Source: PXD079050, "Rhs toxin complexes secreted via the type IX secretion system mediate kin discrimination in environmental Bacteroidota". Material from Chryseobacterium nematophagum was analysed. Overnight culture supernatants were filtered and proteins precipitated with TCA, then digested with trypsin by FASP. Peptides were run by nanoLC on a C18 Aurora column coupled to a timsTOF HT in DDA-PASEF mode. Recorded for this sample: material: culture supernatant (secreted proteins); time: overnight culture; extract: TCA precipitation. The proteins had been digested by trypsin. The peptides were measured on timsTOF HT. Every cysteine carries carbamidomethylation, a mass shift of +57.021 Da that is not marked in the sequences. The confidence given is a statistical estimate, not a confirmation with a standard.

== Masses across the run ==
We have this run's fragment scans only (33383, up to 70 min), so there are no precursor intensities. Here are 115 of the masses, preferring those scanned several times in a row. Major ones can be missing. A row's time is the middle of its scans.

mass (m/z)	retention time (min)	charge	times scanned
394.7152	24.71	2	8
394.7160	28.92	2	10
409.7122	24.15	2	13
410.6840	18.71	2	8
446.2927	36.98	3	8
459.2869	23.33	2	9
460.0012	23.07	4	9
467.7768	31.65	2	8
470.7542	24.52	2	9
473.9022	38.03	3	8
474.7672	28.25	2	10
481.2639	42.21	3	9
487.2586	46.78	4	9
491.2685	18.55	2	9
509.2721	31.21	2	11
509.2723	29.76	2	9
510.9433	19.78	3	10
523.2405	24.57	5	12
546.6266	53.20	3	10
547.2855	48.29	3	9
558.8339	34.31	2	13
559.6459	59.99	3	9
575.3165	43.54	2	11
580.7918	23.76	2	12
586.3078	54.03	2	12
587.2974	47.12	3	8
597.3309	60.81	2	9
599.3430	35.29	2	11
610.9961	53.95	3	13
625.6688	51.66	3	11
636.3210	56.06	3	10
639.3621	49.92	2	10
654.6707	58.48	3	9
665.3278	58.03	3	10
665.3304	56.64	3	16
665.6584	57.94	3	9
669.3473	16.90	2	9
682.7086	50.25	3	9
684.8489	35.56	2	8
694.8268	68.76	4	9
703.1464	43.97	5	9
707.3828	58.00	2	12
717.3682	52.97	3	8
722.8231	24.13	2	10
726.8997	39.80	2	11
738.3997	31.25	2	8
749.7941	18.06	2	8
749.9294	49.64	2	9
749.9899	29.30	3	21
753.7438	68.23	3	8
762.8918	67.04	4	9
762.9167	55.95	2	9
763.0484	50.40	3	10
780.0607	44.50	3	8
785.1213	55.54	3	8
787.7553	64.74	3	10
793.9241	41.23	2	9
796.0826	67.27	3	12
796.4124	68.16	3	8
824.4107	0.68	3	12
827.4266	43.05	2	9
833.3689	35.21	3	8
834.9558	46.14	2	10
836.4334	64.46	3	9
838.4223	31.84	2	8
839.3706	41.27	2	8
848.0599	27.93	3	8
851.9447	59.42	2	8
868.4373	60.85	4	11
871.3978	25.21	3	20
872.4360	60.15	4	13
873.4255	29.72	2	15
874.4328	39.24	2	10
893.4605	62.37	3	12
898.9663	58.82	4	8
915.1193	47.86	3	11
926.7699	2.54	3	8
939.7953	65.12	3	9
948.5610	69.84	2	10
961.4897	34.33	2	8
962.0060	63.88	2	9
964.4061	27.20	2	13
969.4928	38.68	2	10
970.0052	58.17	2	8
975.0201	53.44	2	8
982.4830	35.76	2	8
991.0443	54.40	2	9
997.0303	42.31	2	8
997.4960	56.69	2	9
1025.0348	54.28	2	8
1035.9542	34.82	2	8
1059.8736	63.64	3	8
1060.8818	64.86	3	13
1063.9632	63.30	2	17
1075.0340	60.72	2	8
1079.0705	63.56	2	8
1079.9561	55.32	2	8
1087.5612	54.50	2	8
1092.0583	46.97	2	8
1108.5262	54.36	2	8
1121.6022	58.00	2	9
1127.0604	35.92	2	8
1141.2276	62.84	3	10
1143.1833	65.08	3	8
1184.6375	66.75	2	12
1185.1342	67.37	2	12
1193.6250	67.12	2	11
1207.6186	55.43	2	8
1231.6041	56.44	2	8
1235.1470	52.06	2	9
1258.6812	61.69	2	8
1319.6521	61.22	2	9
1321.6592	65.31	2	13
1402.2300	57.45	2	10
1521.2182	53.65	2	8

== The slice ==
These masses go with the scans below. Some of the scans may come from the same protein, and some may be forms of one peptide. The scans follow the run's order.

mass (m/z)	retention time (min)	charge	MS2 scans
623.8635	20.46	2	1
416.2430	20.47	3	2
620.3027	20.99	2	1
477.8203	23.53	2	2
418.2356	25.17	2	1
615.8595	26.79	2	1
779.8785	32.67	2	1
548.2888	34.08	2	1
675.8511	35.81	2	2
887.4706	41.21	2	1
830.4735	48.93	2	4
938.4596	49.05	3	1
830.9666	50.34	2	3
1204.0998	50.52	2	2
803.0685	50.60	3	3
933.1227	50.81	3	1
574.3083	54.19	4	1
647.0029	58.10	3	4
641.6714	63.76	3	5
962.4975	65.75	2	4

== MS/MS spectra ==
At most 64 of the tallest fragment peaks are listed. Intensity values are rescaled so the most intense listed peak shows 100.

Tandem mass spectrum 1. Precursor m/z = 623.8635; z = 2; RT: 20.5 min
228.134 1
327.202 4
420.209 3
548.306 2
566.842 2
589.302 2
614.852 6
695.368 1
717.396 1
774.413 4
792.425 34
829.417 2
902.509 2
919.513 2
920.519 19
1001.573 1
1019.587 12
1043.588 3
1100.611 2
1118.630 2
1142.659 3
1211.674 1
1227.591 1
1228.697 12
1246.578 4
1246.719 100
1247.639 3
Leading candidate: NLVKPFKSEGK - 99%
Source protein: Insulinase family protein (D1632_06190, A0A3M7L9I9)
Explained peaks:
420.209 → y4+
548.306 → y5+
695.368 → y6+
792.425 → y7+
920.519 → y8+
1019.587 → y9+
566.842 → y10++
228.134 → b2+
327.202 → b3+
1043.588 → b9+
1100.611 → b10+
774.413 → y7-H2O+
902.509 → y8-H2O+
1001.573 → y9-H2O+
614.852 → prec-H2O++
1246.719 → prec+
589.302 → internal PFKSE

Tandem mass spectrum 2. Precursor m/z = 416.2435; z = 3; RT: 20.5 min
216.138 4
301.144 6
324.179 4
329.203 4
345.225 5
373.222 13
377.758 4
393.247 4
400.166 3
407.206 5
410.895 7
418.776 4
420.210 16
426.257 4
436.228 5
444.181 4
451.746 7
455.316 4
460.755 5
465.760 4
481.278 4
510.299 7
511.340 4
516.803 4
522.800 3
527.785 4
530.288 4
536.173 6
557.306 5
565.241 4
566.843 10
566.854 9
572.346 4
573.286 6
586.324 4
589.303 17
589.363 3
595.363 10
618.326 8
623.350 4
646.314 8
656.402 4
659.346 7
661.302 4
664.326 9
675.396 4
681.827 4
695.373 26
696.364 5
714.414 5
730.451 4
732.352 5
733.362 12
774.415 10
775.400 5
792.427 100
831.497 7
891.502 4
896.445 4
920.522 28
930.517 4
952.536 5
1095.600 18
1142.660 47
Same neutral mass as scan 1, at another charge and at about the same time. Recurring here: that scan's y4+, y6+, y7+, y8+ and y10++.
Leading candidate: NLVKPFKSEGK - 99%
Source protein: Insulinase family protein (D1632_06190, A0A3M7L9I9)
Explained peaks:
420.210 → y4+
695.373 → y6+
792.427 → y7+
920.522 → y8+
510.299 → y9++
566.843 → y10++
774.415 → y7-H2O+
775.400 → y7-NH3+
373.222 → internal KPF
589.303 → internal PFKSE

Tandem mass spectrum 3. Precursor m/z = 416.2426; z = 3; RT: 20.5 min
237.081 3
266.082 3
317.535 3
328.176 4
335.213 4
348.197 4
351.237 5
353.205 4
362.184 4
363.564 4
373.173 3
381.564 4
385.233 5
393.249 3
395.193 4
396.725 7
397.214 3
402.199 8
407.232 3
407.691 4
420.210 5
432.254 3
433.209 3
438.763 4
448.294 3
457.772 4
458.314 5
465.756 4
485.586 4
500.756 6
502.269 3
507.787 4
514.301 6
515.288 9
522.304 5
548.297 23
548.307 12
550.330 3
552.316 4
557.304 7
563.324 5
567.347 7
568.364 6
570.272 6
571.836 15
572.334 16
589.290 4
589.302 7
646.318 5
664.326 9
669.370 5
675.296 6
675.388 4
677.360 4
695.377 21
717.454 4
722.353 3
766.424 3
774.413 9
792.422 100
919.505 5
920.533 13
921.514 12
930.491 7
The same precursor as scan 2 and at about the same time. The peaks in common include scan 2's y4+, y6+, y7+ and y8+.
Leading candidate: NLVKPFKSEGK - 99%
Source protein: Insulinase family protein (D1632_06190, A0A3M7L9I9)
Explained peaks:
420.210 → y4+
548.307 → y5+
695.377 → y6+
348.197 → y6++
792.422 → y7+
396.725 → y7++
920.533 → y8+
457.772 → b8++
522.304 → b9++
402.199 → y4-H2O+
677.360 → y6-H2O+
774.413 → y7-H2O+
589.302 → internal PFKSE

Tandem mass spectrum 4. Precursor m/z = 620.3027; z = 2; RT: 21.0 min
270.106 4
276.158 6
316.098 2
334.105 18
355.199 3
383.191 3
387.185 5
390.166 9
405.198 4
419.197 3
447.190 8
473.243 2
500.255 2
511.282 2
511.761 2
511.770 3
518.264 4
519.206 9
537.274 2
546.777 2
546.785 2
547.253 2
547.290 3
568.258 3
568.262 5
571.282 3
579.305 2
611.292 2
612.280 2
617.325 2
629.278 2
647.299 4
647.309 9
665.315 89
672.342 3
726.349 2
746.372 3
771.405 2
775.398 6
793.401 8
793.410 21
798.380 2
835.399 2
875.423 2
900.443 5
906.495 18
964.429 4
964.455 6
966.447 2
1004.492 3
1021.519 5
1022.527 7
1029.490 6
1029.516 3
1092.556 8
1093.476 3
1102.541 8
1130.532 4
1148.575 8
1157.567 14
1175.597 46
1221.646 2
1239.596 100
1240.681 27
Leading candidate: M(+15.99)ADLKPYEEK - 99%
Source protein: Insulinase family protein (D1632_06190, A0A3M7L9I9)
Explained peaks:
276.158 → y2+
405.198 → y3+
568.262 → y4+
665.315 → y5+
793.410 → y6+
906.495 → y7+
1021.519 → y8+
1092.556 → y9+
546.785 → y9++
334.105 → b3+
447.190 → b4+
672.342 → b6+
835.399 → b7+
964.455 → b8+
1093.476 → b9+
547.253 → b9++
387.185 → y3-H2O+
647.299 → y5-H2O+
775.398 → y6-H2O+
1004.492 → y8-NH3+
270.106 → b3-CH4SO+
316.098 → b3-H2O+
383.191 → b4-CH4SO+
771.405 → b7-CH4SO+
900.443 → b8-CH4SO+
1029.490 → b9-CH4SO+
419.197 → a4+
611.292 → prec-H2O++
1239.596 → prec+
390.166 → internal PYE
518.264 → internal KPYE
519.206 → internal PYEE
547.290 → y9++ M+1

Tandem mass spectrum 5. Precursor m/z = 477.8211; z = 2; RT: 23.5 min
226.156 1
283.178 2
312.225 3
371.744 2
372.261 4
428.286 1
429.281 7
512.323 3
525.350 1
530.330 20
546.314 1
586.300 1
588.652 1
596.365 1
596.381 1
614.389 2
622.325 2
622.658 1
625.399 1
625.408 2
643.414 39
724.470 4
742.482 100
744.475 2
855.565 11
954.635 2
Leading candidate: VIVITGPKK - 99%
Source protein: Insulinase family protein (D1632_06190, A0A3M7L9I9)
Explained peaks:
372.261 → y3+
429.281 → y4+
530.330 → y5+
643.414 → y6+
742.482 → y7+
371.744 → y7++
855.565 → y8+
428.286 → y8++
312.225 → b3+
512.323 → y5-H2O+
625.399 → y6-H2O+
724.470 → y7-H2O+
954.635 → prec+
226.156 → internal PK
283.178 → internal GPK

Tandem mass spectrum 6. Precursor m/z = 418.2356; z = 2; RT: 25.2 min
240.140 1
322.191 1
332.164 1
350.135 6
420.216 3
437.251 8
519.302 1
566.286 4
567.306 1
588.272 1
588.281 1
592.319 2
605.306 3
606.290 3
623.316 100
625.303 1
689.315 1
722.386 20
Leading candidate: LVGEYVR - 99%
Source protein: Insulinase family protein (D1632_06190, A0A3M7L9I9)
Explained peaks:
437.251 → y3+
566.286 → y4+
623.316 → y5+
722.386 → y6+
605.306 → y5-H2O+
606.290 → y5-NH3+
350.135 → internal GEY

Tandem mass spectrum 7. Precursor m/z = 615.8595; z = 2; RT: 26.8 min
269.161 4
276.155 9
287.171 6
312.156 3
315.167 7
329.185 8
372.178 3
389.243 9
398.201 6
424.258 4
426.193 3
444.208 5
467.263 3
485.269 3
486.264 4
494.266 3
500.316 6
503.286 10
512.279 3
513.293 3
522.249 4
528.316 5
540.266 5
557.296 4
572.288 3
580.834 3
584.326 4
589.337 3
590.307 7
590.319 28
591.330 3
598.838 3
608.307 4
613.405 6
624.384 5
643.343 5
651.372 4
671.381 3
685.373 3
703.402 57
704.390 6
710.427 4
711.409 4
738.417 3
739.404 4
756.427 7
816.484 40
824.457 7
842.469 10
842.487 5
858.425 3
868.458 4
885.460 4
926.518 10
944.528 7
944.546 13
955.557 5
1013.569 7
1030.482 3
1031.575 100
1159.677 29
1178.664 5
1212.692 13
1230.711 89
Leading candidate: AKSQILSNLEK - 99%
Source protein: Insulinase family protein (D1632_06190, A0A3M7L9I9)
Explained peaks:
276.155 → y2+
389.243 → y3+
503.286 → y4+
590.319 → y5+
703.402 → y6+
816.484 → y7+
944.546 → y8+
1031.575 → y9+
1159.677 → y10+
287.171 → b3+
528.316 → b5+
842.469 → b8+
955.557 → b9+
485.269 → y4-H2O+
486.264 → y4-NH3+
926.518 → y8-H2O+
1013.569 → y9-H2O+
269.161 → b3-H2O+
398.201 → b4-NH3+
710.427 → b7-H2O+
711.409 → b7-NH3+
824.457 → b8-H2O+
1230.711 → prec+
315.167 → internal LSN
329.185 → internal SQI
444.208 → internal SNLE

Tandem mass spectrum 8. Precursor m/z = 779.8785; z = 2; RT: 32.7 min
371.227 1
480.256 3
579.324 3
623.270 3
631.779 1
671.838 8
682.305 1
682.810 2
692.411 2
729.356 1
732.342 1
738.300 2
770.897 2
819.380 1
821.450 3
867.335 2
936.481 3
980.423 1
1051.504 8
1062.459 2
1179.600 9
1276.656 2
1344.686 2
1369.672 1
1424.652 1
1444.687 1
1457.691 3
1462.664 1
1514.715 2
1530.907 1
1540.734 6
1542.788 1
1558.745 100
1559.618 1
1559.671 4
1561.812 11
Leading candidate: TDYKDDEIVFSAR - 99%
Source protein: Insulinase family protein (D1632_06190, A0A3M7L9I9)
Explained peaks:
480.256 → y4+
579.324 → y5+
692.411 → y6+
821.450 → y7+
936.481 → y8+
1051.504 → y9+
1179.600 → y10+
671.838 → y11++
1457.691 → y12+
729.356 → y12++
623.270 → b5+
738.300 → b6+
867.335 → b7+
980.423 → b8+
1062.459 → b9-NH3+
1558.745 → prec+

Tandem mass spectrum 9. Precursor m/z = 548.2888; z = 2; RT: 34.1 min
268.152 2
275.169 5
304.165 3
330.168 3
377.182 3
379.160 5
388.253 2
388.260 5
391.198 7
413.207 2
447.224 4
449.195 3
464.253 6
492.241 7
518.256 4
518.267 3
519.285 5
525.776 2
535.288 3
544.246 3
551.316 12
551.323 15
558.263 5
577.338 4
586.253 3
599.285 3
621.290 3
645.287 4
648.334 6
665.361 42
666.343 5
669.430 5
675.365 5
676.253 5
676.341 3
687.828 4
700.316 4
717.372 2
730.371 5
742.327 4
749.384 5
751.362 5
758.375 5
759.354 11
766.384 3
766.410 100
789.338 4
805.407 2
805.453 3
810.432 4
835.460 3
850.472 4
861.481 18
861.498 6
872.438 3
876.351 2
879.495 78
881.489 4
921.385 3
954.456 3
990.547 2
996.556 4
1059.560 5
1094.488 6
Leading candidate: SELTNYLAGK - 99%
Source protein: Insulinase family protein (D1632_06190, A0A3M7L9I9)
Explained peaks:
275.169 → y3+
388.253 → y4+
551.316 → y5+
665.361 → y6+
766.410 → y7+
879.495 → y8+
330.168 → b3+
648.334 → y6-NH3+
749.384 → y7-NH3+
861.481 → y8-H2O+
413.207 → b4-H2O+
379.160 → internal TNY
391.198 → internal NYL
492.241 → internal LTNY

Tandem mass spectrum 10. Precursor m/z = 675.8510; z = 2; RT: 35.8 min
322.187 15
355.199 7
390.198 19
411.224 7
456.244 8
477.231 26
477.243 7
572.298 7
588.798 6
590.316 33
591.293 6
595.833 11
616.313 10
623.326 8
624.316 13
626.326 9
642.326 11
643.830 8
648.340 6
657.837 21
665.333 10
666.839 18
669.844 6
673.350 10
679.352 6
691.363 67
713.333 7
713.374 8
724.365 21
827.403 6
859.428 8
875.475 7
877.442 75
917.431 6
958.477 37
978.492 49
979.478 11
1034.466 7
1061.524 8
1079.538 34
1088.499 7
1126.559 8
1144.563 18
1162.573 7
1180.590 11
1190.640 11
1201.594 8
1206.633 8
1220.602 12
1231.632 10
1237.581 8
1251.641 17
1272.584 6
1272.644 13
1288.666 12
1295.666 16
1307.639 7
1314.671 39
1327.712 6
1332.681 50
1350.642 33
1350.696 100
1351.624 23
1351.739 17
Leading candidate: LGTTTWTLSN(+0.98)GAK - 95%
Source protein: Insulinase family protein (D1632_06190, A0A3M7L9I9)
Explained peaks:
390.198 → y4+
477.231 → y5+
590.316 → y6+
691.363 → y7+
877.442 → y8+
978.492 → y9+
1079.538 → y10+
1180.590 → y11+
673.350 → y7-H2O+
859.428 → y8-H2O+
1061.524 → y10-H2O+
1162.573 → y11-H2O+
355.199 → b4-H2O+
456.244 → b5-H2O+
642.326 → b6-H2O+
666.839 → prec-H2O++
1350.696 → prec+

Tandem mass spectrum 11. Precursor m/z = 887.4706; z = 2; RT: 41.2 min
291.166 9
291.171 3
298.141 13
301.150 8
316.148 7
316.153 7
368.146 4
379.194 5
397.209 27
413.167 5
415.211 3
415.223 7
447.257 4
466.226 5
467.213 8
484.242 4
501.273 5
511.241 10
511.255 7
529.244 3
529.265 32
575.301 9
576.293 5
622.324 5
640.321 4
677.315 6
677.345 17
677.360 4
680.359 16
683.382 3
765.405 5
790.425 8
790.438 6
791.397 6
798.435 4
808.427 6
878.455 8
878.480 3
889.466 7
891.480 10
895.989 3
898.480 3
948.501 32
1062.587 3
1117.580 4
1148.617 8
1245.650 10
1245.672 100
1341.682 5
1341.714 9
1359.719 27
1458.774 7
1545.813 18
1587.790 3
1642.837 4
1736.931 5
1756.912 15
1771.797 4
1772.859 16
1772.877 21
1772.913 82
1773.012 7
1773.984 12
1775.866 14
Leading candidate: Q(+0.98)VSVNPSIGTLTEGVSGK - 99%
Source protein: Insulinase family protein (D1632_06190, A0A3M7L9I9)
Explained peaks:
291.166 → y3+
447.257 → y5+
576.293 → y6+
677.345 → y7+
790.425 → y8+
891.480 → y9+
948.501 → y10+
1148.617 → y12+
1245.672 → y13+
1359.719 → y14+
680.359 → y14++
1458.774 → y15+
1545.813 → y16+
316.148 → b3+
415.223 → b4+
529.265 → b5+
1341.714 → y14-H2O+
298.141 → b3-H2O+
397.209 → b4-H2O+
511.255 → b5-H2O+
808.427 → b8-H2O+
878.455 → prec-H2O++
301.150 → internal SVN

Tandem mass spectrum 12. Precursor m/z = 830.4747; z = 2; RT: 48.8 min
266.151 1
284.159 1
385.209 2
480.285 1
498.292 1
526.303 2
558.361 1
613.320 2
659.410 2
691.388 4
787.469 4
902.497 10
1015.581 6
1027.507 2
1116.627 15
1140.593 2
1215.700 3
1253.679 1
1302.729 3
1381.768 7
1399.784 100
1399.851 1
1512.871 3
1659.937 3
Leading candidate: FLPSVTLDQTNAIIK - 99%
Source protein: Insulinase family protein (D1632_06190, A0A3M7L9I9)
Explained peaks:
558.361 → y5+
659.410 → y6+
787.469 → y7+
902.497 → y8+
1015.581 → y9+
1116.627 → y10+
1215.700 → y11+
1302.729 → y12+
1399.784 → y13+
1512.871 → y14+
1381.768 → y13-H2O+
691.388 → y13-H2O++
526.303 → b5-H2O+
1659.937 → prec+
266.151 → internal PSV-H2O
284.159 → internal PSV
385.209 → internal PSVT
498.292 → internal PSVTL
613.320 → internal PSVTLD

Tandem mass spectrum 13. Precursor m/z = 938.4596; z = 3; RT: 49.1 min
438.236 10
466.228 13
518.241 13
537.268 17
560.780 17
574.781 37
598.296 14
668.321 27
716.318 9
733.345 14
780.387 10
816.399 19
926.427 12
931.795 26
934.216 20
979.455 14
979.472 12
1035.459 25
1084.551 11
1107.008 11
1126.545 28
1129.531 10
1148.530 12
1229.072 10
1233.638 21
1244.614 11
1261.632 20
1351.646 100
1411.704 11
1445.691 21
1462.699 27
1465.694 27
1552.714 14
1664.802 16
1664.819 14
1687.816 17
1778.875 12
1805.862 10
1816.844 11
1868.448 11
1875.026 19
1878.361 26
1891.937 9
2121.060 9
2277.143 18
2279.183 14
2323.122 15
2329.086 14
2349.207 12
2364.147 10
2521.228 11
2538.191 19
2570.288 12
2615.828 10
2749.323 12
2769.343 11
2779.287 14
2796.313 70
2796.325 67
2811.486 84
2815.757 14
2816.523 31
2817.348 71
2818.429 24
Leading candidate: MKQSAM(+15.99)LDNLLSNPQFYFANEHAK - 50% or M(+15.99)KQSAMLDNLLSNPQFYFANEHAK - 35%
Source protein: Insulinase family protein (D1632_06190, A0A3M7L9I9)
Explained peaks, assuming the first:
598.296 → y5+
816.399 → y7+
979.455 → y8+
1126.545 → y9+
1351.646 → y11+
1465.694 → y12+
733.345 → y12++
1552.714 → y13+
1778.875 → y15+
2121.060 → y18+
1035.459 → b9+
518.241 → b9++
1148.530 → b10+
574.781 → b10++
1261.632 → b11+
1462.699 → b13+
780.387 → b14++
1687.816 → b15+
1084.551 → b10-CH4SO+
1244.614 → b11-NH3+
1445.691 → b13-NH3+
1816.844 → b16-H2O+
1233.638 → a11+

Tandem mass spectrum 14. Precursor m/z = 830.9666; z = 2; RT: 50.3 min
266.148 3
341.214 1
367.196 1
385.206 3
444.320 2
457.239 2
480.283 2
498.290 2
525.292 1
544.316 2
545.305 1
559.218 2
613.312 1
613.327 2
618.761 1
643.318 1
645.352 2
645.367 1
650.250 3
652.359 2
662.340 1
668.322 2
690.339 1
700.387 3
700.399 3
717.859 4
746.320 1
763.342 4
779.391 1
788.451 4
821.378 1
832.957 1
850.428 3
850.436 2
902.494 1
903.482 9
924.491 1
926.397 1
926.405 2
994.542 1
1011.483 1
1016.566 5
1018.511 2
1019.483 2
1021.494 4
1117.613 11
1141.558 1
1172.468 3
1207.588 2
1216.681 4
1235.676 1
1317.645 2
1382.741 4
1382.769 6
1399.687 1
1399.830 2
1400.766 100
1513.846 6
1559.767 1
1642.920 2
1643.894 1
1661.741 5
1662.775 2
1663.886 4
Compared with scan 12, this peptide measures about 0.98 Da heavier. Moved by the same mass: scan 12's y7+ to 788.451, y8+ to 903.482, y9+ to 1016.566, y10+ to 1117.613, y11+ to 1216.681.
Leading candidate: FLPSVTLDQ(+0.98)TNAIIK - 60% or FLPSVTLDQTN(+0.98)AIIK - 40%
Source protein: Insulinase family protein (D1632_06190, A0A3M7L9I9)
Explained peaks, assuming the first:
444.320 → y4+
788.451 → y7+
903.482 → y8+
1016.566 → y9+
1117.613 → y10+
1216.681 → y11+
652.359 → y12++
1400.766 → y13+
1513.846 → y14+
544.316 → b5+
645.367 → b6+
1382.741 → y13-H2O+
385.206 → internal PSVT
498.290 → internal PSVTL

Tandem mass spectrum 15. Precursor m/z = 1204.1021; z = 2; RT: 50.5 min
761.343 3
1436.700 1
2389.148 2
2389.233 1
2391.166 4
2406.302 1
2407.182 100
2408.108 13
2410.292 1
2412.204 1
Leading candidate: NFLEQEPIPGIAWEYEDTKK - 60%
Source protein: Insulinase family protein (D1632_06190, A0A3M7L9I9), if the peptide is right
Explained peaks:
1436.700 → y12+
761.343 → b6+
2407.182 → prec+

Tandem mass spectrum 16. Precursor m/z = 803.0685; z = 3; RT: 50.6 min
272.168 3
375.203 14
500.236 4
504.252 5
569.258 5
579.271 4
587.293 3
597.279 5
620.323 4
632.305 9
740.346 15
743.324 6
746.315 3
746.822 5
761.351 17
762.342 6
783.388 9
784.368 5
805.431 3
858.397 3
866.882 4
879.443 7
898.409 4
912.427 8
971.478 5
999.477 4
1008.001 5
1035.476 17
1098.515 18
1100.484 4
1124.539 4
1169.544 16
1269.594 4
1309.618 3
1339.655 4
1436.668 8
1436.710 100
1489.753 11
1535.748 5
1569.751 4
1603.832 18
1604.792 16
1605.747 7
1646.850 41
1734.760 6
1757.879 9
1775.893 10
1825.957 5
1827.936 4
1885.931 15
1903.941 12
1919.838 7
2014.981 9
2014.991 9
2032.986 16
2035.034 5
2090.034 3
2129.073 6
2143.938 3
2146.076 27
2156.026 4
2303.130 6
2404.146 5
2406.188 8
Leading candidate: NFLEQEPIPGIAWEYEDTKK - 99%
Source protein: Insulinase family protein (D1632_06190, A0A3M7L9I9)
Explained peaks:
620.323 → y5+
783.388 → y6+
912.427 → y7+
1098.515 → y8+
1169.544 → y9+
1339.655 → y11+
1436.710 → y12+
1646.850 → y14+
1775.893 → y15+
1903.941 → y16+
2032.986 → y17+
2146.076 → y18+
375.203 → b3+
504.252 → b4+
632.305 → b5+
761.351 → b6+
858.397 → b7+
971.478 → b8+
1757.879 → y15-H2O+
879.443 → y15-H2O++
1885.931 → y16-H2O+
2014.981 → y17-H2O+
1008.001 → y17-H2O++
2129.073 → y18-NH3+
743.324 → b6-H2O+
500.236 → internal LEQE

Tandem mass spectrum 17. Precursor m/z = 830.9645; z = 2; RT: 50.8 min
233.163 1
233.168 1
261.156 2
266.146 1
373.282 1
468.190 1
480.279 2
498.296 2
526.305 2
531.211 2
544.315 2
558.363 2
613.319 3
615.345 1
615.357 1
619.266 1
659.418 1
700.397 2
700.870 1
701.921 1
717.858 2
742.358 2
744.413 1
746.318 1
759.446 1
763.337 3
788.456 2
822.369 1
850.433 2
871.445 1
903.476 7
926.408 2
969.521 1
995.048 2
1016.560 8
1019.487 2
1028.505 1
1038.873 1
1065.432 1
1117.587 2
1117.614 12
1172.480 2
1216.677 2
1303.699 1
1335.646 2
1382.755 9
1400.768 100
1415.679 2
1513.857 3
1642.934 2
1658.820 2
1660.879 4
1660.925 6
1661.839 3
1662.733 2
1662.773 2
Against scan 12, the neutral mass is about 0.98 Da heavier. The peaks in common include that scan's y5+ and y6+. Moved by the same mass: scan 12's y7+ to 788.456, y8+ to 903.476, y9+ to 1016.560, y10+ to 1117.614, y11+ to 1216.677.
Leading candidate: FLPSVTLDQ(+0.98)TNAIIK - 98%
Source protein: Insulinase family protein (D1632_06190, A0A3M7L9I9)
Explained peaks:
373.282 → y3+
558.363 → y5+
659.418 → y6+
788.456 → y7+
903.476 → y8+
1016.560 → y9+
1117.614 → y10+
1216.677 → y11+
1303.699 → y12+
1400.768 → y13+
1513.857 → y14+
261.156 → b2+
544.315 → b5+
1382.755 → y13-H2O+
526.305 → b5-H2O+
233.163 → a2+
1660.925 → prec+
498.296 → internal PSVTL
613.319 → internal PSVTLD

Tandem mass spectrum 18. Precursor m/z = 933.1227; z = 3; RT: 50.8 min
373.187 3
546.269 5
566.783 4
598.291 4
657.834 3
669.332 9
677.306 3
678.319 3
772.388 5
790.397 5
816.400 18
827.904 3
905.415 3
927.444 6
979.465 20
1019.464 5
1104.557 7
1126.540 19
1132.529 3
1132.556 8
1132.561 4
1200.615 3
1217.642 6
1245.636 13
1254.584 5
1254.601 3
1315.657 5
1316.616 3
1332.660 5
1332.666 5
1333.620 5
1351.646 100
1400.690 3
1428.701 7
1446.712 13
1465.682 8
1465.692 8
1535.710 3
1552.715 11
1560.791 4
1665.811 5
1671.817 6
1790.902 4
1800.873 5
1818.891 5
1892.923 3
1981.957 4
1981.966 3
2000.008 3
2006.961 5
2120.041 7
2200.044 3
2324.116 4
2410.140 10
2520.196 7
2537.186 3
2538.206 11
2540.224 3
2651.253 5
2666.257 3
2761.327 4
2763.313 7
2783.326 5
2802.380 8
Leading candidate: MKQSAMLDNLLSNPQFYFANEHAK - 99%
Source protein: Insulinase family protein (D1632_06190, A0A3M7L9I9)
Explained peaks:
598.291 → y5+
669.332 → y6+
816.400 → y7+
979.465 → y8+
1126.540 → y9+
1254.584 → y10+
1351.646 → y11+
1465.682 → y12+
1552.715 → y13+
1665.811 → y14+
1892.923 → y16+
2410.140 → y21+
2538.206 → y22+
2666.257 → y23+
546.269 → b5+
677.306 → b6+
790.397 → b7+
905.415 → b8+
1019.464 → b9+
1132.556 → b10+
566.783 → b10++
1245.636 → b11+
1332.666 → b12+
1446.712 → b13+
772.388 → b14++
1671.817 → b15+
1818.891 → b16+
1981.957 → b17+
2200.044 → b19+
2651.253 → b23+
1333.620 → y11-H2O+
1535.710 → y13-NH3+
2520.196 → y22-H2O+
1315.657 → b12-NH3+
657.834 → b12-H2O++
1428.701 → b13-H2O+
827.904 → b15-NH3++
1800.873 → b16-H2O+
1104.557 → a10+
1217.642 → a11+
1790.902 → a16+
927.444 → prec-NH3+++
373.187 → internal PQF

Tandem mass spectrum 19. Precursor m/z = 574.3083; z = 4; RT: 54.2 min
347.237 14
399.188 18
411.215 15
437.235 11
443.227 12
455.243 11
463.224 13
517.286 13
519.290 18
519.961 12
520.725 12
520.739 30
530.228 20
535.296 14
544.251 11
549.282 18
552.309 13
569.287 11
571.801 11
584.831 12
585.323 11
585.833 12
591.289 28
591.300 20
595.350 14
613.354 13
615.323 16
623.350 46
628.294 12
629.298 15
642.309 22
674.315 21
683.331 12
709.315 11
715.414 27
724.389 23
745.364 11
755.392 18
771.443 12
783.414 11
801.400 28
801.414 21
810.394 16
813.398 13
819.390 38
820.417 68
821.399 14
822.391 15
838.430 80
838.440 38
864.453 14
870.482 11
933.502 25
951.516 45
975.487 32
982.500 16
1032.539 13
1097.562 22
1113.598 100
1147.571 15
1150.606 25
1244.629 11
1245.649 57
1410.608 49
Leading candidate: KDKVIMPTEAMVLNTFESIK - 90%
Source protein: Insulinase family protein (D1632_06190, A0A3M7L9I9)
Explained peaks:
724.389 → y6+
838.430 → y7+
951.516 → y8+
715.414 → b6+
1113.598 → b10+
1244.629 → b11+
820.417 → y7-H2O+
821.399 → y7-NH3+
933.502 → y8-H2O+
517.286 → y9-NH3++
399.188 → internal PTEA
530.228 → internal PTEAM
629.298 → internal PTEAMV

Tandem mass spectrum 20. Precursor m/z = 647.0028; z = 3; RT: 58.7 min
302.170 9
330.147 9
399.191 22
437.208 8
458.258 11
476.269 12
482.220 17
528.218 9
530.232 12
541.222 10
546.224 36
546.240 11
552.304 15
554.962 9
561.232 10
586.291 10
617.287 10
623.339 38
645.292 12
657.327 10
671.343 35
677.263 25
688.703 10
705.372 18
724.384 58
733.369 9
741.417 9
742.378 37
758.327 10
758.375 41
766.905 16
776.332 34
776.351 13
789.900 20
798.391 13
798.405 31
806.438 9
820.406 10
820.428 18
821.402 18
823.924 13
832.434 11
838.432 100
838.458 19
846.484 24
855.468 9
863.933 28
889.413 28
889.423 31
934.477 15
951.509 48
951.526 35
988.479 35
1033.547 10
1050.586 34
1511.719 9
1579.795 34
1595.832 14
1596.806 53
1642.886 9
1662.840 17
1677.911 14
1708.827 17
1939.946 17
Compared with scan 19, the neutral mass is about 355.22 Da lighter. Shared peaks include that scan's y6+, y7+ and y8+. Shifted by that mass: scan 19's b11+ to 889.413 (b8+ here).
Leading candidate: VIMPTEAM(+15.99)VLNTFESIK - 95%
Source protein: Insulinase family protein (D1632_06190, A0A3M7L9I9)
Explained peaks:
476.269 → y4+
623.339 → y5+
724.384 → y6+
838.432 → y7+
951.509 → y8+
1050.586 → y9+
798.405 → y14++
863.933 → y15++
671.343 → b6+
742.378 → b7+
889.413 → b8+
988.479 → b9+
458.258 → y4-H2O+
820.428 → y7-H2O+
821.402 → y7-NH3+
934.477 → y8-NH3+
1033.547 → y9-NH3+
789.900 → y14-NH3++
1662.840 → y15-CH4SO+
1708.827 → y15-H2O+
330.147 → internal MPT
546.224 → internal PTEAM(+15.99)
645.292 → internal PTEAM(+15.99)V

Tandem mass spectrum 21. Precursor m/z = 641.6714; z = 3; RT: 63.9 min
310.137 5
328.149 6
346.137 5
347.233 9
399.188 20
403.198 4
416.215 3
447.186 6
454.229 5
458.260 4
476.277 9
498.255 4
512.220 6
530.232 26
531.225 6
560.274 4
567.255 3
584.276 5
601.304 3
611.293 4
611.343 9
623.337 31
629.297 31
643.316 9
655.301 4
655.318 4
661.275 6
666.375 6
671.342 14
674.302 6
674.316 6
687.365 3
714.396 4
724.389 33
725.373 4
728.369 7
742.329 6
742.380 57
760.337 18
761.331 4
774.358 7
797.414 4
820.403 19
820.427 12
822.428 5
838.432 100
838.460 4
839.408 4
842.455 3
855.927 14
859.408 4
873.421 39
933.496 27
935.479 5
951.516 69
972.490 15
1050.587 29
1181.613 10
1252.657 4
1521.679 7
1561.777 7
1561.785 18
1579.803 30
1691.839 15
Relative to scan 20, the neutral mass is about 15.99 Da lighter. The peaks in common include scan 20's b6+, b7+, y5+, y6+, y7+, y8+ and y9+. Shifted by that mass, divided by the ion's charge: scan 20's b8+ to 873.421, b9+ to 972.490, y15++ to 855.927.
Leading candidate: VIMPTEAMVLNTFESIK - 99%
Source protein: Insulinase family protein (D1632_06190, A0A3M7L9I9)
Explained peaks:
347.233 → y3+
623.337 → y5+
724.389 → y6+
838.432 → y7+
951.516 → y8+
1050.587 → y9+
1252.657 → y11+
1579.803 → y14+
855.927 → y15++
671.342 → b6+
742.380 → b7+
873.421 → b8+
972.490 → b9+
458.260 → y4-H2O+
820.427 → y7-H2O+
933.496 → y8-H2O+
1561.785 → y14-H2O+
310.137 → internal PTE-H2O
328.149 → internal PTE
399.188 → internal PTEA
530.232 → internal PTEAM
629.297 → internal PTEAMV

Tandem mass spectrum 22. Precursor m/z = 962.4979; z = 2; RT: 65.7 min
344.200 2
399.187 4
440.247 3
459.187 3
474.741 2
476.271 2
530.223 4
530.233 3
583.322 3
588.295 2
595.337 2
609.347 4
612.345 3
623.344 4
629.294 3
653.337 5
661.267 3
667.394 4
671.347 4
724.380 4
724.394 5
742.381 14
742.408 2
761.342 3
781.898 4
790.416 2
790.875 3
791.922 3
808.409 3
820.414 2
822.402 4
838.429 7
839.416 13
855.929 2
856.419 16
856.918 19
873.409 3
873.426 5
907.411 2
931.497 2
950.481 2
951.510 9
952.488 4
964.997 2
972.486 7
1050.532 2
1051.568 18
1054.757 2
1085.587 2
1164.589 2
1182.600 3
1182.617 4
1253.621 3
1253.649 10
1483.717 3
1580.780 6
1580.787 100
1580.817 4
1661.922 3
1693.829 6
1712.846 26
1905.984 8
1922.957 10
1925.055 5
Against scan 21, the neutral mass is about 0.99 Da heavier. The peaks in common include that scan's b6+, b7+, b8+, b9+, y5+ and y6+. Shifted by that mass: that scan's y7+ to 839.416, y8+ to 952.488, y9+ to 1051.568, y11+ to 1253.649, y14+ to 1580.787.
Leading candidate: VIMPTEAMVLN(+0.98)TFESIK - 98%
Source protein: Insulinase family protein (D1632_06190, A0A3M7L9I9)
Explained peaks:
476.271 → y4+
623.344 → y5+
724.394 → y6+
839.416 → y7+
952.488 → y8+
1051.568 → y9+
1182.600 → y10+
1253.649 → y11+
1483.717 → y13+
1580.787 → y14+
856.419 → y15++
344.200 → b3+
671.347 → b6+
742.381 → b7+
873.426 → b8+
972.486 → b9+
1085.587 → b10+
822.402 → y7-NH3+
1164.589 → y10-H2O+
781.898 → y14-H2O++
1693.829 → y15-H2O+
653.337 → b6-H2O+
724.380 → b7-H2O+
399.187 → internal PTEA
629.294 → internal PTEAMV
856.918 → y15++ M+1

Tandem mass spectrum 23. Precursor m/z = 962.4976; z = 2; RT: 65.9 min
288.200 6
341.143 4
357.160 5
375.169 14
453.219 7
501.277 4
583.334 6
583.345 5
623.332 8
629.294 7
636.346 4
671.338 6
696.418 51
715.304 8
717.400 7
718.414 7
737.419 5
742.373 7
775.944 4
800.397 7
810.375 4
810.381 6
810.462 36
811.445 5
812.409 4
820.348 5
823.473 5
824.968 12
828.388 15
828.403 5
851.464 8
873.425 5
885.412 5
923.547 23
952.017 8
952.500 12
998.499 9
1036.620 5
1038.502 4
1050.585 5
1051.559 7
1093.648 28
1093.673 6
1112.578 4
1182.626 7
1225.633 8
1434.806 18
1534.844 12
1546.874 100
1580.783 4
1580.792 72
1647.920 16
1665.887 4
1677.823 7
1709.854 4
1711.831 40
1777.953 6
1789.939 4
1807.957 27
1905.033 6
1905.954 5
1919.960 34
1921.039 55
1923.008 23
Leading candidate: VIMPTEAMVLN(+0.98)TFESIK - 50%
Source protein: Insulinase family protein (D1632_06190, A0A3M7L9I9), if the peptide is right
Explained peaks:
623.332 → y5+
952.500 → y8+
1051.559 → y9+
1182.626 → y10+
1580.792 → y14+
1711.831 → y15+
671.338 → b6+
742.373 → b7+
873.425 → b8+

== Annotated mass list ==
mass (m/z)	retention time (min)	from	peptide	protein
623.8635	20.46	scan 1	NLVKPFKSEGK	Insulinase family protein (A0A3M7L9I9)
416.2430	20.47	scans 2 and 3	NLVKPFKSEGK	Insulinase family protein (A0A3M7L9I9)
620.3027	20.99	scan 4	M(+15.99)ADLKPYEEK	Insulinase family protein (A0A3M7L9I9)
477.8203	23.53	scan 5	VIVITGPKK	Insulinase family protein (A0A3M7L9I9)
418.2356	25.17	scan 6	LVGEYVR	Insulinase family protein (A0A3M7L9I9)
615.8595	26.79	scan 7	AKSQILSNLEK	Insulinase family protein (A0A3M7L9I9)
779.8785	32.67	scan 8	TDYKDDEIVFSAR	Insulinase family protein (A0A3M7L9I9)
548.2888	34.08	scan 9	SELTNYLAGK	Insulinase family protein (A0A3M7L9I9)
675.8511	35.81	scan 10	LGTTTWTLSN(+0.98)GAK	Insulinase family protein (A0A3M7L9I9)
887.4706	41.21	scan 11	Q(+0.98)VSVNPSIGTLTEGVSGK	Insulinase family protein (A0A3M7L9I9)
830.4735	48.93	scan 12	FLPSVTLDQTNAIIK	Insulinase family protein (A0A3M7L9I9)
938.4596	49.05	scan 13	MKQSAM(+15.99)LDNLLSNPQFYFANEHAK (site uncertain)	Insulinase family protein (A0A3M7L9I9)
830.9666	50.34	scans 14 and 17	FLPSVTLDQ(+0.98)TNAIIK	Insulinase family protein (A0A3M7L9I9)
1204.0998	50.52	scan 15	NFLEQEPIPGIAWEYEDTKK (uncertain)	Insulinase family protein (A0A3M7L9I9), if the peptide is right
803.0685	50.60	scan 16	NFLEQEPIPGIAWEYEDTKK	Insulinase family protein (A0A3M7L9I9)
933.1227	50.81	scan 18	MKQSAMLDNLLSNPQFYFANEHAK	Insulinase family protein (A0A3M7L9I9)
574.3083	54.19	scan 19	KDKVIMPTEAMVLNTFESIK	Insulinase family protein (A0A3M7L9I9)
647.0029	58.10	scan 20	VIMPTEAM(+15.99)VLNTFESIK	Insulinase family protein (A0A3M7L9I9)
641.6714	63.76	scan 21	VIMPTEAMVLNTFESIK	Insulinase family protein (A0A3M7L9I9)
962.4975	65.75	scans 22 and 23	VIMPTEAMVLN(+0.98)TFESIK	Insulinase family protein (A0A3M7L9I9)

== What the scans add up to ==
- Scans 1, 2, 3, 4, 5, 6, 7, 8, 9, 10, 11, 12, 13, 14, 16, 17, 18, 19, 20, 21 and 22: 14 peptides of Insulinase family protein (D1632_06190, A0A3M7L9I9). These scans cover residues 381-391, 404-445, 454-491, 496-506, 516-528, 534-546, 580-607 and 639-662 of its 952 residues. Scans 15 and 23 may belong here too.